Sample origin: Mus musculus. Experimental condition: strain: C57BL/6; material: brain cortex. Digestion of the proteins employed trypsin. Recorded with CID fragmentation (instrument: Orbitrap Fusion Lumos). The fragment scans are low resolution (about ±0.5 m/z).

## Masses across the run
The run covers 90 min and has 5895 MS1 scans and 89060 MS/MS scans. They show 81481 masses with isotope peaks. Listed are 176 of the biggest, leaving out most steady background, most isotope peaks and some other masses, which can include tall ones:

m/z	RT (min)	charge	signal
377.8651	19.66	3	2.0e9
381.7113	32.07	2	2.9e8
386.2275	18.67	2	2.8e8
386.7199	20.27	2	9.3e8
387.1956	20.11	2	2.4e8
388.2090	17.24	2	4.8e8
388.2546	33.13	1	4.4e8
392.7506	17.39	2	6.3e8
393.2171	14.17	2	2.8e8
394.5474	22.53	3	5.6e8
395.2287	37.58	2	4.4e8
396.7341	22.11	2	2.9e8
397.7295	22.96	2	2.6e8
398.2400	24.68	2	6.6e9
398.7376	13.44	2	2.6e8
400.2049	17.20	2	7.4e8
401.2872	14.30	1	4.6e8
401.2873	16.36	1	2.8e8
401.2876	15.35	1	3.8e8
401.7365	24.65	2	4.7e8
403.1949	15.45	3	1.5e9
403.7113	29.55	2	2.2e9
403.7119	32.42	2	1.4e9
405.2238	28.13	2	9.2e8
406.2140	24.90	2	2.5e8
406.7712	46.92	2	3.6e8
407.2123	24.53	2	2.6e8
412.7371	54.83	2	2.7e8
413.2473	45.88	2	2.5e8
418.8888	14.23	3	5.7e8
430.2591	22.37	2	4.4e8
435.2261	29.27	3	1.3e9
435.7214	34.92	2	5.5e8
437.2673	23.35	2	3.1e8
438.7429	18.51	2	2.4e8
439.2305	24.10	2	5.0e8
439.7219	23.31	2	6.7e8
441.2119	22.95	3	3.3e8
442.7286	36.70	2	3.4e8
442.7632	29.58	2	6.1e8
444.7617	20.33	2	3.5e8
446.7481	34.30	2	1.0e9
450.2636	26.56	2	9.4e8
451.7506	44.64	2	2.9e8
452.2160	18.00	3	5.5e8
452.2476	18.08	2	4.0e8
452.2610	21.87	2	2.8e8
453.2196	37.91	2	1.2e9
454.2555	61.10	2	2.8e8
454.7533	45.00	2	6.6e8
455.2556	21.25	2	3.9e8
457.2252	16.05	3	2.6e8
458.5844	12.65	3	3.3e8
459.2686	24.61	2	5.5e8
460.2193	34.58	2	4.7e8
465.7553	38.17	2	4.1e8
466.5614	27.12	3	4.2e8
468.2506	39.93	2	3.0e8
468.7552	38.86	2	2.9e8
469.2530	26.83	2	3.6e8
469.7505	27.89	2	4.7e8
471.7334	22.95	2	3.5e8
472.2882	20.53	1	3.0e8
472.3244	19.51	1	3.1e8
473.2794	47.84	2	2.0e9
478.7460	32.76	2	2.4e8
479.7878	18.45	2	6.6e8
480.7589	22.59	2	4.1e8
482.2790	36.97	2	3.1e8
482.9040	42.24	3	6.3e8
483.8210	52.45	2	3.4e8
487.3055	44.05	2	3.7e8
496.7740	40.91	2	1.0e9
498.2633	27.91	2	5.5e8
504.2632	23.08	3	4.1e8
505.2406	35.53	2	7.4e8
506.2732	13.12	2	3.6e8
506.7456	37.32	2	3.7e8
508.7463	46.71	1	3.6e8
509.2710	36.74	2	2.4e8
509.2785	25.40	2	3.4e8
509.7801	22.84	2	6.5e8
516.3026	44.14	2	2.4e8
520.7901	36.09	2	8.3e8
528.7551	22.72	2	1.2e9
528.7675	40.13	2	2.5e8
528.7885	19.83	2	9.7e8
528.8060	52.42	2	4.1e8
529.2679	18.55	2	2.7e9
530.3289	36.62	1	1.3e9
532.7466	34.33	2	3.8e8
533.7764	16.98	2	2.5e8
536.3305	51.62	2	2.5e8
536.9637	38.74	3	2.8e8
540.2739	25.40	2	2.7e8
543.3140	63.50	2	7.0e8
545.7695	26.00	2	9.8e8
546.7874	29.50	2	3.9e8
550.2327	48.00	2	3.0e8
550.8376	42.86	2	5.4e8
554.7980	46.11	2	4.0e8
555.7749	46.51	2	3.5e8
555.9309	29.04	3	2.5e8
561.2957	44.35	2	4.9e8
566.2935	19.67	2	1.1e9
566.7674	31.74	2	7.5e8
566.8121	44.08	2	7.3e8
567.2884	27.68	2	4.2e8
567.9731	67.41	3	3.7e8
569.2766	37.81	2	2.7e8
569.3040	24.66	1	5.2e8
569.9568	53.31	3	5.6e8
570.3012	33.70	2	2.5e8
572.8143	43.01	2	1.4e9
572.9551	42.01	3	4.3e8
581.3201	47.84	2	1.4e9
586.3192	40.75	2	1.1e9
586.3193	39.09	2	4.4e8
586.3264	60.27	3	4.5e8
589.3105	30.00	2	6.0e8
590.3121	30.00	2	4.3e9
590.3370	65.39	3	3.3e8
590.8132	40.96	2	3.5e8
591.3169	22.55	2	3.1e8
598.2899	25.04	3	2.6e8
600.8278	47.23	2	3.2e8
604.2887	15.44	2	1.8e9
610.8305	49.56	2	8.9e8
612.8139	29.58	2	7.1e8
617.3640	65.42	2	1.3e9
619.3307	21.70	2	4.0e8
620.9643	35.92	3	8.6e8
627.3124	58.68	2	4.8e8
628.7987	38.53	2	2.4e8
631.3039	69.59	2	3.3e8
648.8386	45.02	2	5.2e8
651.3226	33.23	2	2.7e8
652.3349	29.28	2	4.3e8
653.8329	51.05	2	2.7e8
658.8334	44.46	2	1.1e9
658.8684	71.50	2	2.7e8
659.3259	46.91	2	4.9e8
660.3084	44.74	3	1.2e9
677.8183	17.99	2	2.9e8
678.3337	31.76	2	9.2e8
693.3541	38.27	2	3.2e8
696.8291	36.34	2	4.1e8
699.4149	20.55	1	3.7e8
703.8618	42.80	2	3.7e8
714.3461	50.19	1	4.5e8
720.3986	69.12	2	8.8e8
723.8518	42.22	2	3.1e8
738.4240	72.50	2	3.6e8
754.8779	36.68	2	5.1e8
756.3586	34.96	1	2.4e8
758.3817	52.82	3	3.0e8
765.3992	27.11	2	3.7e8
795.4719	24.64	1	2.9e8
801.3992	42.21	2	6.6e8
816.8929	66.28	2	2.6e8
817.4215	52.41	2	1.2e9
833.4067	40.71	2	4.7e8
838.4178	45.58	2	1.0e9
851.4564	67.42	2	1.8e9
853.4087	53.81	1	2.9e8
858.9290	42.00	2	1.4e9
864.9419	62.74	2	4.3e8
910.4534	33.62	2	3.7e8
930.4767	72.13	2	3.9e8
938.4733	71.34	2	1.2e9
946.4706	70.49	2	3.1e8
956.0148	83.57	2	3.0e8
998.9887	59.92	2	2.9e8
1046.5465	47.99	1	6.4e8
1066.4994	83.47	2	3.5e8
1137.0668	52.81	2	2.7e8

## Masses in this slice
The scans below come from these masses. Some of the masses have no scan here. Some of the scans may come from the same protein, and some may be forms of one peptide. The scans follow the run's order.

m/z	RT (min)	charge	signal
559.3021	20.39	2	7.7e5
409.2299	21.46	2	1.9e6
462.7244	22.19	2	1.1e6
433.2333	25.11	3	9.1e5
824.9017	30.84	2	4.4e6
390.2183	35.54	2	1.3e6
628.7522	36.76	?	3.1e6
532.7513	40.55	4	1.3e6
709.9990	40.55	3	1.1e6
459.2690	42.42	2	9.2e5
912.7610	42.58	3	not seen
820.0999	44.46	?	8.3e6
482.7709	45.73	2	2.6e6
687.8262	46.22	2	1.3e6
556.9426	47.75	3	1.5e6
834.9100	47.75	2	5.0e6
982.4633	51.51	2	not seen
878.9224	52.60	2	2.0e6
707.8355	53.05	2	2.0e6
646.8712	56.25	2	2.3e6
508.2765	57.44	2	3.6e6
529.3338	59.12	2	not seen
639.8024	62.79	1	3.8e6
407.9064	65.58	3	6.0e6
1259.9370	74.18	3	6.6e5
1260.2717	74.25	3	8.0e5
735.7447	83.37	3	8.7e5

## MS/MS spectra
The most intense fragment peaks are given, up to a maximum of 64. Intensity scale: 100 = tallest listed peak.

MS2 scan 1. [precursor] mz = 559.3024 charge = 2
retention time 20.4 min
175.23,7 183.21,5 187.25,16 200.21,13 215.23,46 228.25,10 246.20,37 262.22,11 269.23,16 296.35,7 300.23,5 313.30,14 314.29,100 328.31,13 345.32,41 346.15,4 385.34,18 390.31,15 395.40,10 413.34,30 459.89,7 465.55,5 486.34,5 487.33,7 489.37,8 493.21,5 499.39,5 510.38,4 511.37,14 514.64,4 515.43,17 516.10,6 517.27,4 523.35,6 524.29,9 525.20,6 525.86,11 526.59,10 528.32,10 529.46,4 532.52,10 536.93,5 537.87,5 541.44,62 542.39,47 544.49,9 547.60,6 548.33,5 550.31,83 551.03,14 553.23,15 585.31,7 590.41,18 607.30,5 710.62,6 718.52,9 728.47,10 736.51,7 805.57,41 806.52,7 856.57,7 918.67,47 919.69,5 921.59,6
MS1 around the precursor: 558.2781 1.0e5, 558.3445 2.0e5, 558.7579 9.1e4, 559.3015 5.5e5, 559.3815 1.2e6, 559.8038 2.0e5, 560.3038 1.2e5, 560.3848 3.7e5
First choice: AQLSQTVQSR
Conf.: 0.99
Other contenders: nothing close
Source protein: Serine/threonine-protein phosphatase 4 regulatory subunit 4 (Ppp4r4, Q8C0Y0)
Annotation:
550.31: parent-18(2+)
918.67: y8
805.57: y7
590.41: y5
390.31: y3
313.30: b3
511.37: b5-17
200.21: b2
262.22: y2
528.32: b5
728.47: b7
718.52: y6
489.37: y4
856.57: b8
459.89: y8(2+)
175.23: y1
806.52: y7 iso1
296.35: b3-17
710.62: b7-18
183.21: b2-17
919.69: y8 iso1
529.46: b5 iso1
510.38: b5-18

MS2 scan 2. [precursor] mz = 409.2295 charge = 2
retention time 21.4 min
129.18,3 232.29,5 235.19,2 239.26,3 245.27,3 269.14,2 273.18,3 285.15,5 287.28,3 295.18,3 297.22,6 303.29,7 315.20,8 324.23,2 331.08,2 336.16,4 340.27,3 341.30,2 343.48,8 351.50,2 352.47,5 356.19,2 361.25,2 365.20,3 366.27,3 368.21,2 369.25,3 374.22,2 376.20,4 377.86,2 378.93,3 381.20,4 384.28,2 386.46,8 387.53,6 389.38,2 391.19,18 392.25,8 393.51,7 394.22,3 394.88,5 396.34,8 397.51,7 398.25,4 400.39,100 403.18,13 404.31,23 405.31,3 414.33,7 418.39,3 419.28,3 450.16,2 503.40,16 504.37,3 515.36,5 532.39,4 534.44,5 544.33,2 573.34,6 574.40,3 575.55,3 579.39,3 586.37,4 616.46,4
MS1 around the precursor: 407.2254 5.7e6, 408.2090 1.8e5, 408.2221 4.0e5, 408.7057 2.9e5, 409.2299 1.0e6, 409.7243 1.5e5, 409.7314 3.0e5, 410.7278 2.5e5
First choice: GGSLVTAGR
Conf.: 0.99
Other contenders: nothing close
Source protein: Protocadherin gamma A11 (Pcdhga11, Q91XY8)
Annotation:
400.39: parent-18(2+)
404.31: y4
503.40: y5
315.20: b4
396.34: b5-18
303.29: y3
414.33: b5
297.22: b4-18
232.29: y2
515.36: b6
586.37: b7
616.46: y6
504.37: y5 iso1
405.31: y4 iso1

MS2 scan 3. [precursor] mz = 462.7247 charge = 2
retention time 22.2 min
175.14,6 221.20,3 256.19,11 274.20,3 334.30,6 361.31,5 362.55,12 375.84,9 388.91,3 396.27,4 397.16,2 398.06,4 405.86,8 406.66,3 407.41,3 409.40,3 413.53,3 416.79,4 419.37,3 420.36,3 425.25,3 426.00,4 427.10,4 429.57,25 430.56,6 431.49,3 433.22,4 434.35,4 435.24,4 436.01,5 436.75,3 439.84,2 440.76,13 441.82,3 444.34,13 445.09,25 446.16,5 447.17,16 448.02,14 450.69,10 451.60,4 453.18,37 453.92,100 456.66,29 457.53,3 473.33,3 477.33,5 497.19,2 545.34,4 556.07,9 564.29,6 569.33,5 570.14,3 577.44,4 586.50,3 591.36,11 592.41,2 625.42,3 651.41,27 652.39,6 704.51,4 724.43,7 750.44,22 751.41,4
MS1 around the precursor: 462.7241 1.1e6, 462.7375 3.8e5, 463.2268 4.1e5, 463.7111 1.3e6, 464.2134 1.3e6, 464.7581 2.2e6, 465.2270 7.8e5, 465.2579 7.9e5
First choice: SSVSSGSWK
Conf.: 0.99
Other contenders: nothing close
Source protein: Chromosome alignment-maintaining phosphoprotein 1 (Champ1, Q8K327)
Annotation:
453.92: parent-18(2+)
651.41: y6
750.44: y7
256.19: b3-18
375.84: y7(2+)
652.39: y6 iso1
175.14: b2
361.31: b4
751.41: y7 iso1
274.20: b3

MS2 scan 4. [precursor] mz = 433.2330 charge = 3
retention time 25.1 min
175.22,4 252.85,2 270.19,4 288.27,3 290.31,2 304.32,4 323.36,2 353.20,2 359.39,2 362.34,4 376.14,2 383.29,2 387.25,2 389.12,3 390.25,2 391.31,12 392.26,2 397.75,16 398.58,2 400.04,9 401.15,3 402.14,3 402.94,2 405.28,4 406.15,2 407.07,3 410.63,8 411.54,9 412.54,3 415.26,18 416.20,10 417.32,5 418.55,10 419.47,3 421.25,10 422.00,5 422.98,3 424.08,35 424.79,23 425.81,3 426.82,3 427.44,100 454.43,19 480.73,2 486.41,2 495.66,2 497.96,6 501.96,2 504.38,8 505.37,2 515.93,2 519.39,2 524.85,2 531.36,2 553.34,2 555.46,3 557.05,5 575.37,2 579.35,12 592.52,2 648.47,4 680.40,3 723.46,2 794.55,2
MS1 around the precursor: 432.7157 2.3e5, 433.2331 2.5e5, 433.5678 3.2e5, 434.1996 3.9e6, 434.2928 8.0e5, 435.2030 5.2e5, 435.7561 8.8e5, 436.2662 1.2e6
First choice: RPEAPTAALSER
Conf.: 0.99
Other contenders: nothing close
Source protein: Calcipressin-3 (Rcan3, Q9JKK0)
Annotation:
427.44: parent-18(3+)
454.43: b4 or b9(2+)
397.75: b8(2+)
391.31: y3
504.38: y4
497.96: b10(2+)
175.22: y1
362.34: b7(2+)
304.32: y2
575.37: y5
794.55: b8
392.26: y3 iso1
383.29: b3
723.46: b7
505.37: y4 iso1

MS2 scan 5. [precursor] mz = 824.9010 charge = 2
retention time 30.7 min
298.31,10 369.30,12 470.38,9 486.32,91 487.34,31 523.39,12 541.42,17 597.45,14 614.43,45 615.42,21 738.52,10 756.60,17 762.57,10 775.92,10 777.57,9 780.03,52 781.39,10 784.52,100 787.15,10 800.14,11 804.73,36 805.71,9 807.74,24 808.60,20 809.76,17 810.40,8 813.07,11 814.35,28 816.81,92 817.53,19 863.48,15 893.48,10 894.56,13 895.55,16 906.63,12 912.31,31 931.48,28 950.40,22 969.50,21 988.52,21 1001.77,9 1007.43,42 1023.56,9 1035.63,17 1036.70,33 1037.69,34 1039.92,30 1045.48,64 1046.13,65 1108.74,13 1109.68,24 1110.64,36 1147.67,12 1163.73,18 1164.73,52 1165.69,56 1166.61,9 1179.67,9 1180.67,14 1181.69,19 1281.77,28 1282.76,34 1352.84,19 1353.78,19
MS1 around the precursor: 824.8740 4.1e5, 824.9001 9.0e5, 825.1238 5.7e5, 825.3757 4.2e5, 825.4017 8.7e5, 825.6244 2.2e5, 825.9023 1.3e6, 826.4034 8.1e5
First choice: ALLATASQC[+47.9847]QQPAGNK
Conf.: 0.40
Other contenders: nothing close
Source protein: Adenylyl cyclase-associated protein 1 (Cap1, P40124), if the peptide is right
Annotation:
816.81: parent-17(2+)
486.32: y5
614.43: y6
487.34: y5 iso1
615.42: y6 iso1
1163.73: b11
756.60: b8
541.42: b6
1035.63: b10
523.39: b6-18
369.30: b4
298.31: b3
893.48: y8
738.52: b8-18
1179.67: y11
470.38: b5

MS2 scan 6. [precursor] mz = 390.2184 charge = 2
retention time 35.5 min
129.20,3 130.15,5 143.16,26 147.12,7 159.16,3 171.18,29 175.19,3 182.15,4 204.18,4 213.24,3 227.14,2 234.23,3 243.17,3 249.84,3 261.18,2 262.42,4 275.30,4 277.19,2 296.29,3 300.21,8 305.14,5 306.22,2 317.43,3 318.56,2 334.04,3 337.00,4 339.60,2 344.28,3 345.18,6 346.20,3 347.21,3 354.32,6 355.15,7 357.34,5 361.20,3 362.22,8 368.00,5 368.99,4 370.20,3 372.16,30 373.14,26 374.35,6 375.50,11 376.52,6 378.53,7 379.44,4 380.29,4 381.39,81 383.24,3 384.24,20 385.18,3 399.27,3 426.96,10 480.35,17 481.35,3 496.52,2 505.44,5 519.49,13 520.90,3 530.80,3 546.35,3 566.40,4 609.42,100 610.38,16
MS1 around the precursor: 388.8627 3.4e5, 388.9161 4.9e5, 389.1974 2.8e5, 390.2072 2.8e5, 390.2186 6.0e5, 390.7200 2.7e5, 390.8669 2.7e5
First choice: GIEVFSK
Conf.: 0.90
Other contenders: nothing close
Source protein: Sorting nexin-25 (Snx25, Q3ZT31)
Annotation:
609.42: y5
381.39: parent-18(2+)
171.18: b2
143.16: a2
480.35: y4
610.38: y5 iso1
300.21: b3
147.12: y1
130.15: y1-17
234.23: y2
399.27: b4
129.20: y1-18
546.35: b5
481.35: y4 iso1

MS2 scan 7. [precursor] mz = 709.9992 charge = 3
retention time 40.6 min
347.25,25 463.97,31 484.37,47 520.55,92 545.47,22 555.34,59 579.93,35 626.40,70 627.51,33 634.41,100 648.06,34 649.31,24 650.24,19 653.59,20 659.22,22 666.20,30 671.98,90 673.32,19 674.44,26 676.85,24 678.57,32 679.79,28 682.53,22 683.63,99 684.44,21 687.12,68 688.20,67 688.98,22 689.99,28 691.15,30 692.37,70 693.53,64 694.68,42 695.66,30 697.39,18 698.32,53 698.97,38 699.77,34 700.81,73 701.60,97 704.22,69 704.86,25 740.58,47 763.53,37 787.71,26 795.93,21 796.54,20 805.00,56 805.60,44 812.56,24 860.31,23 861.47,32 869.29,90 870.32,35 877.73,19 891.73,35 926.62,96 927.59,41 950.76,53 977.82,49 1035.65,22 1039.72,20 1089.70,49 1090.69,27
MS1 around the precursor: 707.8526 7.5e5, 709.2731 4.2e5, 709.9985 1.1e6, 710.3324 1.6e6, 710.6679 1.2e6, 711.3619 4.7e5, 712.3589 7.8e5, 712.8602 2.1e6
First choice: DLYKENPNDLGGWAAHGDR
Conf.: 0.99
Other contenders: nothing close
Source protein: Reticulon-3 (Rtn3, Q9ES97)
Annotation:
683.63: y13(2+)
926.62: y9
520.55: y10(2+) or b4
671.98: y18(3+)
869.29: y16(2+) or y8
626.40: y6
704.22: parent-18(3+)
555.34: y5
805.00: y15(2+)
950.76: y17(2+)
977.82: b18(2+)
1089.70: b9
740.58: y14(2+)
484.37: y4
927.59: y9 iso1
763.53: b6
891.73: b16(2+)
579.93: y16(3+)
627.51: y6 iso1
463.97: y9(2+)
1090.69: b9 iso1
787.71: b14(2+)
674.44: y13-18(2+)
347.25: y3
812.56: y7
545.47: b9(2+)
659.22: b12(2+)
1039.72: y10

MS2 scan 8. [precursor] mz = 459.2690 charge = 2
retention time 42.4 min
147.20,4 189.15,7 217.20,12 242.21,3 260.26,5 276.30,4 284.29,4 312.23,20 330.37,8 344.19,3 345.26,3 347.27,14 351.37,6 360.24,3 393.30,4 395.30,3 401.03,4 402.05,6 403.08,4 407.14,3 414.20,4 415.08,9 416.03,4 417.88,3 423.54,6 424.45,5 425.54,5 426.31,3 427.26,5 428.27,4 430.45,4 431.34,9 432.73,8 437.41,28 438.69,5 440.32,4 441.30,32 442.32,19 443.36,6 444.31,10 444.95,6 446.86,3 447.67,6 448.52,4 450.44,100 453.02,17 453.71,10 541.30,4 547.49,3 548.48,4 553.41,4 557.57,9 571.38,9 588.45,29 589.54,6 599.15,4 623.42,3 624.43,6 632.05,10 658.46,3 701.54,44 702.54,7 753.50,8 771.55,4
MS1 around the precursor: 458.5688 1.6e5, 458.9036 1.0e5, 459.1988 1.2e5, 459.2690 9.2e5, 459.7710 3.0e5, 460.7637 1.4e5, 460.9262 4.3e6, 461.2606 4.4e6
First choice: DTLQLSLK
Conf.: 0.65
Other contenders: DTLQLSIK 0.35
Source protein: Ran-binding protein 6 (Ranbp6, Q8BIV3) (or a close relative)
Annotation (first sequence):
450.44: parent-18(2+)
701.54: y6
441.30: b4-17
588.45: y5
312.23: b3-18
347.27: y3
217.20: b2
571.38: b5
753.50: b7-18
189.15: a2
702.54: y6 iso1
589.54: y5 iso1
260.26: y2
440.32: b4-18
771.55: b7
147.20: y1
553.41: b5-18
658.46: b6
242.21: y2-18

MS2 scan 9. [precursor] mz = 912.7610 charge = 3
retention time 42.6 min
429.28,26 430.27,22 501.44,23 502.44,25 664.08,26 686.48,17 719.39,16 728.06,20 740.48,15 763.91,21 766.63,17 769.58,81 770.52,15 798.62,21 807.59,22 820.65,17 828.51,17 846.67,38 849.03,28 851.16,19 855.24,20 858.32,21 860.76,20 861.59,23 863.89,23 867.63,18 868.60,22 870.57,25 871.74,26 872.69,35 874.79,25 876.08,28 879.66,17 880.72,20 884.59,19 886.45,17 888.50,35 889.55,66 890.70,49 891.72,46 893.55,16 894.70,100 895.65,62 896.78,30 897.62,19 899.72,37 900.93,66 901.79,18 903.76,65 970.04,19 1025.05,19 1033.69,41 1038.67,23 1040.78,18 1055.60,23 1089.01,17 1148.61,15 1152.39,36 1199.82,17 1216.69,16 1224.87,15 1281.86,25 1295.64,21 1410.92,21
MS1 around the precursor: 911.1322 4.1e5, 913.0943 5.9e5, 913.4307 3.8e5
First choice: WDQLKPGDDIIETGQQNTM(+15.99)DQSAK isolated at M+2
Conf.: 0.30
Other contenders: nothing close
Source protein: Cytoplasmic dynein 2 heavy chain 1 (Dync2h1, Q45VK7), if the peptide is right
Annotation:
849.03: b15(2+)
1055.60: b9
970.04: b17(2+)

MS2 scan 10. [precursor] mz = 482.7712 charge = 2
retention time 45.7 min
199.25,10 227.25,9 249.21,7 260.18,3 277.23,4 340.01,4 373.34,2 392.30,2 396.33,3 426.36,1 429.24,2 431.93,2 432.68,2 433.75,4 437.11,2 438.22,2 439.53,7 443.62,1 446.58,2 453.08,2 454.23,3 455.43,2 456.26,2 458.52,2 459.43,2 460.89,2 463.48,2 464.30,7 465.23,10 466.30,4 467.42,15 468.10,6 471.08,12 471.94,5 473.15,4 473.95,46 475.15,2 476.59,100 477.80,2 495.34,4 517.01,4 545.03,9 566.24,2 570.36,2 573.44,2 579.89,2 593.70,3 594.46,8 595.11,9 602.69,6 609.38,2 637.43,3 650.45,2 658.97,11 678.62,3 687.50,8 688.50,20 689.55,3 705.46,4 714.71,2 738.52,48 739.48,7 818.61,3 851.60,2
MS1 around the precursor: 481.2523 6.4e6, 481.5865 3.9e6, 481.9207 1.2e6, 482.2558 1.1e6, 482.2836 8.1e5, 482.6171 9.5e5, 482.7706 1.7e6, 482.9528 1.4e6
First choice: LYDVVDIK
Conf.: 0.98
Other contenders: nothing close
Source protein: Ganglioside-induced differentiation-associated protein 2 (Gdap2, Q9DBL2)
Annotation:
473.95: parent-18(2+)
688.50: y6
687.50: b6-18
249.21: a2
277.23: b2
705.46: b6
260.18: y2
689.55: y6 iso1
818.61: b7
456.26: y4-18
851.60: y7
392.30: b3

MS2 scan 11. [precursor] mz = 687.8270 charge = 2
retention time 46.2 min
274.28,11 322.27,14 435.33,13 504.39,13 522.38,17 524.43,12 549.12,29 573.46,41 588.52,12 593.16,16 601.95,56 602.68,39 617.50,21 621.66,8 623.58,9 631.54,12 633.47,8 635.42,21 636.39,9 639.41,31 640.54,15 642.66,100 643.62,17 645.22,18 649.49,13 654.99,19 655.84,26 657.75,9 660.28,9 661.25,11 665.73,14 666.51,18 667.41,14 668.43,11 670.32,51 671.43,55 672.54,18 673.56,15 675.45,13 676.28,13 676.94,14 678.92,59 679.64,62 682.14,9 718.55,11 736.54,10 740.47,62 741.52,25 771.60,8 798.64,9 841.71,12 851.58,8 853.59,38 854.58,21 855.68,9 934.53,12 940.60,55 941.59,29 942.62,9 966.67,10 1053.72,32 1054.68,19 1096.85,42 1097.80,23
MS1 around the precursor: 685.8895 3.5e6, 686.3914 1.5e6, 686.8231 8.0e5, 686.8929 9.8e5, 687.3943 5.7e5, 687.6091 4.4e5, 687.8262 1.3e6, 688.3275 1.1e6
First choice: TAM(+15.99)LSLTDDSFR isolated at M+2
Conf.: 0.90
Other contenders: nothing close
Source protein: Serine/threonine-protein phosphatase 4 regulatory subunit 4 (Ppp4r4, Q8C0Y0)
Annotation:
740.47: y6
940.60: y8
853.59: y7
1053.72: y9
639.41: y5
941.59: y8 iso1
741.52: y6 iso1
854.58: y7 iso1
1054.68: y9 iso1
640.54: y5 iso1
322.27: y2
524.43: y4
633.47: b6

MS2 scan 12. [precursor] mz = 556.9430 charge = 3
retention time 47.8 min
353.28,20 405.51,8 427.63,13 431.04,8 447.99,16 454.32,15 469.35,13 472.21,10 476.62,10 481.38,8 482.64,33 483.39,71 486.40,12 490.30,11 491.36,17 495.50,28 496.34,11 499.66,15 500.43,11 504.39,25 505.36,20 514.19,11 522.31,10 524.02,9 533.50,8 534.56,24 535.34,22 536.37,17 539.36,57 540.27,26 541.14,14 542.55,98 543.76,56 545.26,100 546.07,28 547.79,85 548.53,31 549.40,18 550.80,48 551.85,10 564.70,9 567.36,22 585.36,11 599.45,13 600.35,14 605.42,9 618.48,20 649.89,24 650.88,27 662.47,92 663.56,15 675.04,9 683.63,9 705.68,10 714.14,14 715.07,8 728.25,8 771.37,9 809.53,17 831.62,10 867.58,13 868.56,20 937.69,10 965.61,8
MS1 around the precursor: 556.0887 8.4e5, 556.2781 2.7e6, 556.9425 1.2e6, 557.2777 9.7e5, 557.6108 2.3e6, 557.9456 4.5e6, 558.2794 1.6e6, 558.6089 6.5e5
First choice: EIQTIM(+15.99)QFGDTEIK
Conf.: 0.99
Other contenders: nothing close
Source protein: Heat shock 70 kDa protein 12A (Hspa12a, Q8K0U4)
Annotation:
542.55: y9(2+)
662.47: y6
504.39: b8(2+)
649.89: y11(2+)
567.36: b5-18
809.53: y7
663.56: y6 iso1
714.14: y12(2+)
469.35: y8(2+)
599.45: y10(2+)
490.30: y4
585.36: b5
472.21: b4
605.42: y5
431.04: b7(2+)
405.51: y7(2+)

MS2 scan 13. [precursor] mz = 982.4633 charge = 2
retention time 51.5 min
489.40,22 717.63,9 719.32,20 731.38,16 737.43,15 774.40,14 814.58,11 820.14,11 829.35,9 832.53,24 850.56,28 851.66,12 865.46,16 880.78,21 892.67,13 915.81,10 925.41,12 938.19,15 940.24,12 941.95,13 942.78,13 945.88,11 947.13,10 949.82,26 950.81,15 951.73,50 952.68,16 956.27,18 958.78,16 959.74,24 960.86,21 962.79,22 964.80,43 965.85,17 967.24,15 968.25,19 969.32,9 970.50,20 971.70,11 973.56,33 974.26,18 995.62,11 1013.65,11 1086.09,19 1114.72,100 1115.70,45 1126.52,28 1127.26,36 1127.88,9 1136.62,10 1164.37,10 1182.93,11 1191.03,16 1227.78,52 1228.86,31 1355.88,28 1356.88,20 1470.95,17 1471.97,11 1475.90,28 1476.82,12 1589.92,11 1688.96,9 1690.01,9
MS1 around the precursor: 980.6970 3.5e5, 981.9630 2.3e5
First choice: SFSTADGAIYAM(+15.99)EINVEK isolated at M+2
Conf.: 0.40
Other contenders: nothing close
Source protein: Isoform 7 of PALM2-AKAP2 fusion protein (Pakap, O54931-7), if the peptide is right
Annotation:
850.56: b9
949.82: y8
832.53: b9-18
489.40: y4
719.32: b8-18
731.38: y6
950.81: y8 iso1
938.19: y17(2+)
737.43: b8
851.66: b9 iso1
995.62: b10-18
1013.65: b10

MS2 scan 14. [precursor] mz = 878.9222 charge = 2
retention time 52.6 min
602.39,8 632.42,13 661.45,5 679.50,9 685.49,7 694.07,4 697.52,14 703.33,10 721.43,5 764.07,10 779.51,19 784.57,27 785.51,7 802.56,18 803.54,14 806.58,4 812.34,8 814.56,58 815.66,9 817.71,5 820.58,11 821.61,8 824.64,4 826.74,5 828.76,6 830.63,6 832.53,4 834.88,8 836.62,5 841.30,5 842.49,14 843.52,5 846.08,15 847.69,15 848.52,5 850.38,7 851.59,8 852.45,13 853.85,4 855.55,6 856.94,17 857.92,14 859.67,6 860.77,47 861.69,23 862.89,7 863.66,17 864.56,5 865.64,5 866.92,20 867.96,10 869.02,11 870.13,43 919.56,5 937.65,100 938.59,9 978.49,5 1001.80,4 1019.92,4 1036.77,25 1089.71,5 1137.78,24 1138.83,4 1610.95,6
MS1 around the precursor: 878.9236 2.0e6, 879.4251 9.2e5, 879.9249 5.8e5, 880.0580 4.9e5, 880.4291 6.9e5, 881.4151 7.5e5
First choice: ETFNQTVGTFDELQK
Conf.: 0.99
Other contenders: nothing close
Source protein: cGMP-dependent protein kinase 2 (Prkg2, Q61410)
Annotation:
937.65: y8
814.56: y14(2+)
870.13: parent-18(2+)
1036.77: y9
1137.78: y10
779.51: y6
802.56: b7-18
863.66: y7-17
632.42: y5
820.58: b7
703.33: b6-18
764.07: y13(2+)
938.59: y8 iso1
602.39: b5-18
859.67: b8-18
978.49: b9
919.56: y8-18
864.56: y7-17 iso1
721.43: b6
1138.83: y10 iso1

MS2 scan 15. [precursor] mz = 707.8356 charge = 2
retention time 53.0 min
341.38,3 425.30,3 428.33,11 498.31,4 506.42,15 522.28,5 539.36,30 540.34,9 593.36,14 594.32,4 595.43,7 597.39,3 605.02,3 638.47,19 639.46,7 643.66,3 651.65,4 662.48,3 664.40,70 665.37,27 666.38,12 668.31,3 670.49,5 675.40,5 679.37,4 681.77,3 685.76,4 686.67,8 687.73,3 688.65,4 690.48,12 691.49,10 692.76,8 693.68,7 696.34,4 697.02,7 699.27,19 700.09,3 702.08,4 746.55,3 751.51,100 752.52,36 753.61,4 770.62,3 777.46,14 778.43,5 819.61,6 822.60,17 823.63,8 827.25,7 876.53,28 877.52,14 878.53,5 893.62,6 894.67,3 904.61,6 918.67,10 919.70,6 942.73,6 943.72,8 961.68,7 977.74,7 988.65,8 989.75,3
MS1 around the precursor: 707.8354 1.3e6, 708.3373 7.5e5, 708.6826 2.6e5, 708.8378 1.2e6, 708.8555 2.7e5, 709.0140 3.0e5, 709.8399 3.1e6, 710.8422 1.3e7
First choice: C[+47.9847]LEQAALVNYSR
Conf.: 0.35
Other contenders: nothing close
Source protein: Calcium-dependent secretion activator 1 (Cadps, Q80TJ1), if the peptide is right
Annotation:
751.51: y6
664.40: b6
752.52: y6 iso1
539.36: y4
876.53: b8
665.37: b6 iso1
638.47: y5
699.27: parent-18(2+)
822.60: y7
593.36: b5
877.52: b8 iso1
777.46: b7
540.34: y4 iso1
823.63: y7 iso1
639.46: y5 iso1
893.62: y8
522.28: b4
778.43: b7 iso1
594.32: b5 iso1
425.30: y3
894.67: y8 iso1

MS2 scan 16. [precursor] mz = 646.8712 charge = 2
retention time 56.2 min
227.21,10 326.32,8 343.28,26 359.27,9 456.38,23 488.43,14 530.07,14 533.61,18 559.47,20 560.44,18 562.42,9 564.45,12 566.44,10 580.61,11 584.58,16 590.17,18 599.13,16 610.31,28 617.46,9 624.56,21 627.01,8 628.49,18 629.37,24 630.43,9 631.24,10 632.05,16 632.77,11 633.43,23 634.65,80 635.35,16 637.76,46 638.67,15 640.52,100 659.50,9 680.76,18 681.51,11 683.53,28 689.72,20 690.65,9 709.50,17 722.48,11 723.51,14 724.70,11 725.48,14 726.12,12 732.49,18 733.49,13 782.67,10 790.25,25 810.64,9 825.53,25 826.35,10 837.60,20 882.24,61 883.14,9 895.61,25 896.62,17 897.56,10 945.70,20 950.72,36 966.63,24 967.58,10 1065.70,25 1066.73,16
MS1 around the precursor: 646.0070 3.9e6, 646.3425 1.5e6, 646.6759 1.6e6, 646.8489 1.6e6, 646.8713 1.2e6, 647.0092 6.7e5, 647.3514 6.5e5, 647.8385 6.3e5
First choice: AYIYVVQLPAR
Conf.: 0.99
Other contenders: nothing close
Source protein: Neural cell adhesion molecule L1 (L1cam, P11627)
Annotation:
637.76: parent-18(2+)
950.72: b8
683.53: y6
343.28: y3
456.38: y4
945.70: y8
837.60: b7
709.50: b6
584.58: y5
530.07: y9(2+)
782.67: y7
326.32: y3-17

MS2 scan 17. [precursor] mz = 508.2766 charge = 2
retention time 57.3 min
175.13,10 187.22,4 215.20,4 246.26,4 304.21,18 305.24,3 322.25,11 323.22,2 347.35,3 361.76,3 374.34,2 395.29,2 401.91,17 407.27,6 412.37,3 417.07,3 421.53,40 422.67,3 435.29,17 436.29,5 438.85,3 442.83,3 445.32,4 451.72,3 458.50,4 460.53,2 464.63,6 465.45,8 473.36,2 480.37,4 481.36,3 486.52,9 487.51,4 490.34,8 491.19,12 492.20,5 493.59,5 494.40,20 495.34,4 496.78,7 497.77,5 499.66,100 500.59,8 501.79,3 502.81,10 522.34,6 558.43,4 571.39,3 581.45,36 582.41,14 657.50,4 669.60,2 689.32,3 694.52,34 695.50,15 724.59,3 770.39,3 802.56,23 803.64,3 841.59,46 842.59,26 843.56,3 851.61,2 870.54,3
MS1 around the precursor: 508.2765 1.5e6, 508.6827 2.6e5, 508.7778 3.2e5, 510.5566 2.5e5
First choice: SSFLSFTVK
Conf.: 0.99
Other contenders: nothing close
Source protein: Calcium-dependent secretion activator 1 (Cadps, Q80TJ1)
Annotation:
499.66: parent-18(2+)
841.59: y7
421.53: y7(2+)
581.45: y5
694.52: y6
842.59: y7 iso1
494.40: y4
304.21: b3-18
435.29: b4
695.50: y6 iso1
582.41: y5 iso1
322.25: b3
175.13: b2
522.34: b5
436.29: b4 iso1
495.34: y4 iso1
246.26: y2
347.35: y3
770.39: b7
851.61: b8-18

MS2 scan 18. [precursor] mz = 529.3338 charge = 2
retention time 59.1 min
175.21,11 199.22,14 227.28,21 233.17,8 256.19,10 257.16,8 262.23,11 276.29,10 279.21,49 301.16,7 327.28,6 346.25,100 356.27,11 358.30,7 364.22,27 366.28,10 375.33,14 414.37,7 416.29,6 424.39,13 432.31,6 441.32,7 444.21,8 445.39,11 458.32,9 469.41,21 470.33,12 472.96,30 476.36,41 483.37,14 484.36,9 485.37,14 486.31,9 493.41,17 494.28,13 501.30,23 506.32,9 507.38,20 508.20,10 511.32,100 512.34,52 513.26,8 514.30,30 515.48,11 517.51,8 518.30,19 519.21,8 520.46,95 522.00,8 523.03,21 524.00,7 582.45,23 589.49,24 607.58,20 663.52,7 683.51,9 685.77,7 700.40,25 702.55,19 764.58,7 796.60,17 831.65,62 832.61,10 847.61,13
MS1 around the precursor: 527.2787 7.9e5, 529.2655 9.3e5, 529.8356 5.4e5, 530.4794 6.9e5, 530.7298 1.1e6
First choice: ILELLTVTR
Conf.: 0.99
Other contenders: nothing close
Source protein: Peroxisomal acyl-coenzyme A oxidase 1 (Acox1, Q9R0H0)
Annotation:
520.46: parent-18(2+)
831.65: y7
476.36: y4
472.96: y8(2+)
589.49: y5
582.45: b5
469.41: b4
227.28: b2
702.55: y6
375.33: y3
199.22: a2
356.27: b3
175.21: y1
276.29: y2
832.61: y7 iso1
458.32: y4-18
683.51: b6
764.58: b7-18
441.32: a4
358.30: y3-17
416.29: y7(2+)

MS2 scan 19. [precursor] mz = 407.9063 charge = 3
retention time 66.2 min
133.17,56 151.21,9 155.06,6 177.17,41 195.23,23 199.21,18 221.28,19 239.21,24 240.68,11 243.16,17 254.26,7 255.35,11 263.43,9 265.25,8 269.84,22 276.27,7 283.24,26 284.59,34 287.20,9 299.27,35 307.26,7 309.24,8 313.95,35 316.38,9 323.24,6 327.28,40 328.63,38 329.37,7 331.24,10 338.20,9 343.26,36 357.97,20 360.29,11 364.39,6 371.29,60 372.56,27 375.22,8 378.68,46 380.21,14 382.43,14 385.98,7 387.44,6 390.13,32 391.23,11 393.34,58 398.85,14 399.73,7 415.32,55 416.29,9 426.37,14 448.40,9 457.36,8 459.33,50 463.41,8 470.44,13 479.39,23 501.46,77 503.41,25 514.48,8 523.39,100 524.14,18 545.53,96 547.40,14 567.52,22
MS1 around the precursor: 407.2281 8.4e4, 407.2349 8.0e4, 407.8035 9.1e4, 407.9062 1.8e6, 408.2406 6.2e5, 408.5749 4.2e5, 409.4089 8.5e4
First choice: no peptide assigned

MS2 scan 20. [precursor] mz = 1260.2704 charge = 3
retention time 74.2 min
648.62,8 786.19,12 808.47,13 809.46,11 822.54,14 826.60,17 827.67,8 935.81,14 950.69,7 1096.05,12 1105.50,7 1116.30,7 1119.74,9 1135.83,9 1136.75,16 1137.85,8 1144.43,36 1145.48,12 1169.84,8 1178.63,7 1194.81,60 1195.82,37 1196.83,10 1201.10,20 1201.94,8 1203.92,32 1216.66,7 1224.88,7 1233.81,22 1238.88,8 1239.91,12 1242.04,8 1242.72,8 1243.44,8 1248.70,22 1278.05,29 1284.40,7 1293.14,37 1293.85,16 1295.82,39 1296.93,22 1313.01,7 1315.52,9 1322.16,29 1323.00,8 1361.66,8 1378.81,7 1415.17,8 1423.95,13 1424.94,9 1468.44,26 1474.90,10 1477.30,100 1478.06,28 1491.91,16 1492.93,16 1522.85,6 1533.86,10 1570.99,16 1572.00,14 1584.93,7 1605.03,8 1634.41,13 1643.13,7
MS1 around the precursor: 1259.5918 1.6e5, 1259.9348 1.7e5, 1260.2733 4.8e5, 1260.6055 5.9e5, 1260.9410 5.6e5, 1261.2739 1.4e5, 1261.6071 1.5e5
First choice: GQYYGGSLPNVNQIGSSSVDLAFQ(+0.98)TPFQSSGLDTSR
Conf.: 0.35
Other contenders: GQYYGGSLPNVN(+0.98)QIGSSSVDLAFQTPFQSSGLDTSR 0.10
Source protein: CREB-regulated transcription coactivator 1 (Crtc1, Q68ED7), if the peptide is right
Annotation (first sequence):
1477.30: y28(2+)
1194.81: y11
1295.82: y12
1195.82: y11 iso1
1293.14: b25(2+)
1144.43: y22(2+)
1322.16: y25(2+)
1468.44: y28-18(2+)
1233.81: b24-18(2+) or b12-17
1296.93: y12 iso1
826.60: b8
1136.75: b11
1492.93: b14 iso1
1491.91: b14
822.54: y8
1634.41: y32(2+)
808.47: b8-18
1474.90: b14-17
1533.86: y29(2+)
1135.83: y22-18(2+)
1119.74: b11-17
1137.85: b11 iso1
1242.72: b24(2+)
827.67: b8 iso1
1284.40: b25-18(2+)
1378.81: b13
950.69: y9
1116.30: y21(2+)
1522.85: b29(2+)

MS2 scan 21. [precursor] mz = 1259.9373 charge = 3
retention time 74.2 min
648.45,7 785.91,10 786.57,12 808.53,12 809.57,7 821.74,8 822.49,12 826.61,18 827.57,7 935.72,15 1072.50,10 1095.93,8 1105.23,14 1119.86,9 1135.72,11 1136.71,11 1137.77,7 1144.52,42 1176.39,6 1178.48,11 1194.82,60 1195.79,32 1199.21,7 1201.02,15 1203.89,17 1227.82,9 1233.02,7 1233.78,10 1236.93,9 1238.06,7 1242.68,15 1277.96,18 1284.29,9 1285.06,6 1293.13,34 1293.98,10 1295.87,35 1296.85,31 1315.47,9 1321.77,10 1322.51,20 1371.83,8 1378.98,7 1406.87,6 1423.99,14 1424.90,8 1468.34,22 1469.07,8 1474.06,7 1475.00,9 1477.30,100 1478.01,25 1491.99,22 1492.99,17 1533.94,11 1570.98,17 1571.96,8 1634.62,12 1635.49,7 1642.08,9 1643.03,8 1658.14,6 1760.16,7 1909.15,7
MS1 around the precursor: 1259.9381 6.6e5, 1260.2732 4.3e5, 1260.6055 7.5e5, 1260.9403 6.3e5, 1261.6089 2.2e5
First choice: GQYYGGSLPNVNQIGSSSVDLAFQTPFQSSGLDTSR
Conf.: 0.90
Other contenders: nothing close
Source protein: CREB-regulated transcription coactivator 1 (Crtc1, Q68ED7)
Annotation:
1194.82: y11
1144.52: y22(2+)
1295.87: y12
1195.79: y11 iso1
1296.85: y12 iso1
1491.99: b14
826.61: b8
1492.99: b14 iso1
1570.98: y14
1201.02: y23(2+)
935.72: y17(2+)
1423.99: y13
822.49: y8
808.53: b8-18
1136.71: b11
1178.48: b23(2+)
1072.50: y20(2+)
1321.77: y25(2+)
1475.00: b14-17
1642.08: y15
1095.93: b22-18(2+)
1424.90: y13 iso1
1643.03: y15 iso1
1571.96: y14 iso1
821.74: y15(2+)
1378.98: b13
1137.77: b11 iso1
1909.15: b19
1474.06: b14-18
827.57: b8 iso1
1406.87: y13-17

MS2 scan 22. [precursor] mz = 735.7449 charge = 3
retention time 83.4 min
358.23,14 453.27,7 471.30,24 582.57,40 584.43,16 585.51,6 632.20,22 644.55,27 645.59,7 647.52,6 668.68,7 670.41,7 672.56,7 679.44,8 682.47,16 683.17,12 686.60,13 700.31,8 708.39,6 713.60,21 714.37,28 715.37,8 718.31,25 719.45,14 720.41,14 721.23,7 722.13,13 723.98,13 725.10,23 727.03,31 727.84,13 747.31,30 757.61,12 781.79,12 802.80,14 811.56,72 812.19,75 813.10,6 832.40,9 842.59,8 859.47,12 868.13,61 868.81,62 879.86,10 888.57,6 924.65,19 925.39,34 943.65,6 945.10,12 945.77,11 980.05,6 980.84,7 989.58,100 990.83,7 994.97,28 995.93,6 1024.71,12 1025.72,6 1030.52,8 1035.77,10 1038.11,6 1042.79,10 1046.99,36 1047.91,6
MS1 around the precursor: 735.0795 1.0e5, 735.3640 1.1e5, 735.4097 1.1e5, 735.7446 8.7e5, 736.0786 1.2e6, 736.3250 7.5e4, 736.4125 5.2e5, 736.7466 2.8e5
First choice: IDELIEETVKEM(+15.99)ITLLVAK isolated at M+2
Conf.: 0.99
Other contenders: nothing close
Source protein: Calcium-dependent secretion activator 1 (Cadps, Q80TJ1)
Annotation:
644.55: y6
471.30: b4
713.60: b6
584.43: b5
358.23: b3
723.98: b12(2+)
757.61: y7
842.59: b7
645.59: y6 iso1
453.27: b4-18
672.56: y12-18(2+)
585.51: b5 iso1
943.65: b8

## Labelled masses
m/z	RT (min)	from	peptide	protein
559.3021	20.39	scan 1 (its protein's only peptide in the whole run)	AQLSQTVQSR	Ppp4r4 (rests on one peptide)
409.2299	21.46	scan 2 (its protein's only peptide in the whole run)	GGSLVTAGR	Pcdhga11 (rests on one peptide)
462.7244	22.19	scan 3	SSVSSGSWK	Champ1
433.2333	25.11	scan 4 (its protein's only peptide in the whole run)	RPEAPTAALSER	Rcan3 (rests on one peptide)
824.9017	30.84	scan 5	ALLATASQC[+47.9847]QQPAGNK (only a guess)	Cap1, if the peptide is right
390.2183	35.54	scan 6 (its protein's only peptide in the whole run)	GIEVFSK	Snx25 (rests on one peptide)
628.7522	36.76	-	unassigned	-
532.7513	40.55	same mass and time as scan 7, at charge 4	DLYKENPNDLGGWAAHGDR	Rtn3
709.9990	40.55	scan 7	DLYKENPNDLGGWAAHGDR	Rtn3
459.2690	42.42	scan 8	DTLQLSLK (I or L uncertain)	Ranbp6 (or a close relative)
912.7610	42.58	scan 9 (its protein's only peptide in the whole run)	WDQLKPGDDIIETGQQNTM(+15.99)DQSAK isolated at M+2 (only a guess)	Dync2h1, if the peptide is right (rests on one peptide)
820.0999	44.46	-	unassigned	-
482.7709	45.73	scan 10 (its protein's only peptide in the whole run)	LYDVVDIK	Gdap2 (rests on one peptide)
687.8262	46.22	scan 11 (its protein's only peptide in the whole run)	TAM(+15.99)LSLTDDSFR isolated at M+2	Ppp4r4 (rests on one peptide)
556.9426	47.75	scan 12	EIQTIM(+15.99)QFGDTEIK	Hspa12a
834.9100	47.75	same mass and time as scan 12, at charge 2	EIQTIM(+15.99)QFGDTEIK	Hspa12a
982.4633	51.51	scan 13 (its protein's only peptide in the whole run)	SFSTADGAIYAM(+15.99)EINVEK isolated at M+2 (only a guess)	Pakap, if the peptide is right (rests on one peptide)
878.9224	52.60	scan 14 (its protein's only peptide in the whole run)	ETFNQTVGTFDELQK	Prkg2 (rests on one peptide)
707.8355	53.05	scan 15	C[+47.9847]LEQAALVNYSR (only a guess)	Cadps, if the peptide is right
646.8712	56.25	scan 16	AYIYVVQLPAR	L1cam
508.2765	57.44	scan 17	SSFLSFTVK	Cadps
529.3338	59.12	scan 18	ILELLTVTR	Acox1
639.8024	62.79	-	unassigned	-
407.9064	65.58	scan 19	unassigned	-
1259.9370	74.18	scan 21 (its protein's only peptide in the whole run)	GQYYGGSLPNVNQIGSSSVDLAFQTPFQSSGLDTSR	Crtc1 (rests on one peptide)
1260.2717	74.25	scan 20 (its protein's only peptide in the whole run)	GQYYGGSLPNVNQIGSSSVDLAFQ(+0.98)TPFQSSGLDTSR (only a guess)	Crtc1, if the peptide is right (rests on one peptide)
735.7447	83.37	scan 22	IDELIEETVKEM(+15.99)ITLLVAK isolated at M+2	Cadps

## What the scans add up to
- Scans 1 and 11: 2 peptides of Serine/threonine-protein phosphatase 4 regulatory subunit 4 (Ppp4r4, Q8C0Y0). These scans cover residues 183-192 and 812-823 of its 875 residues.
- Scans 17 and 22: 2 peptides of Calcium-dependent secretion activator 1 (Cadps, Q80TJ1). These scans cover residues 1168-1186 and 1208-1216 of its 1355 residues. Scan 15 may belong here too.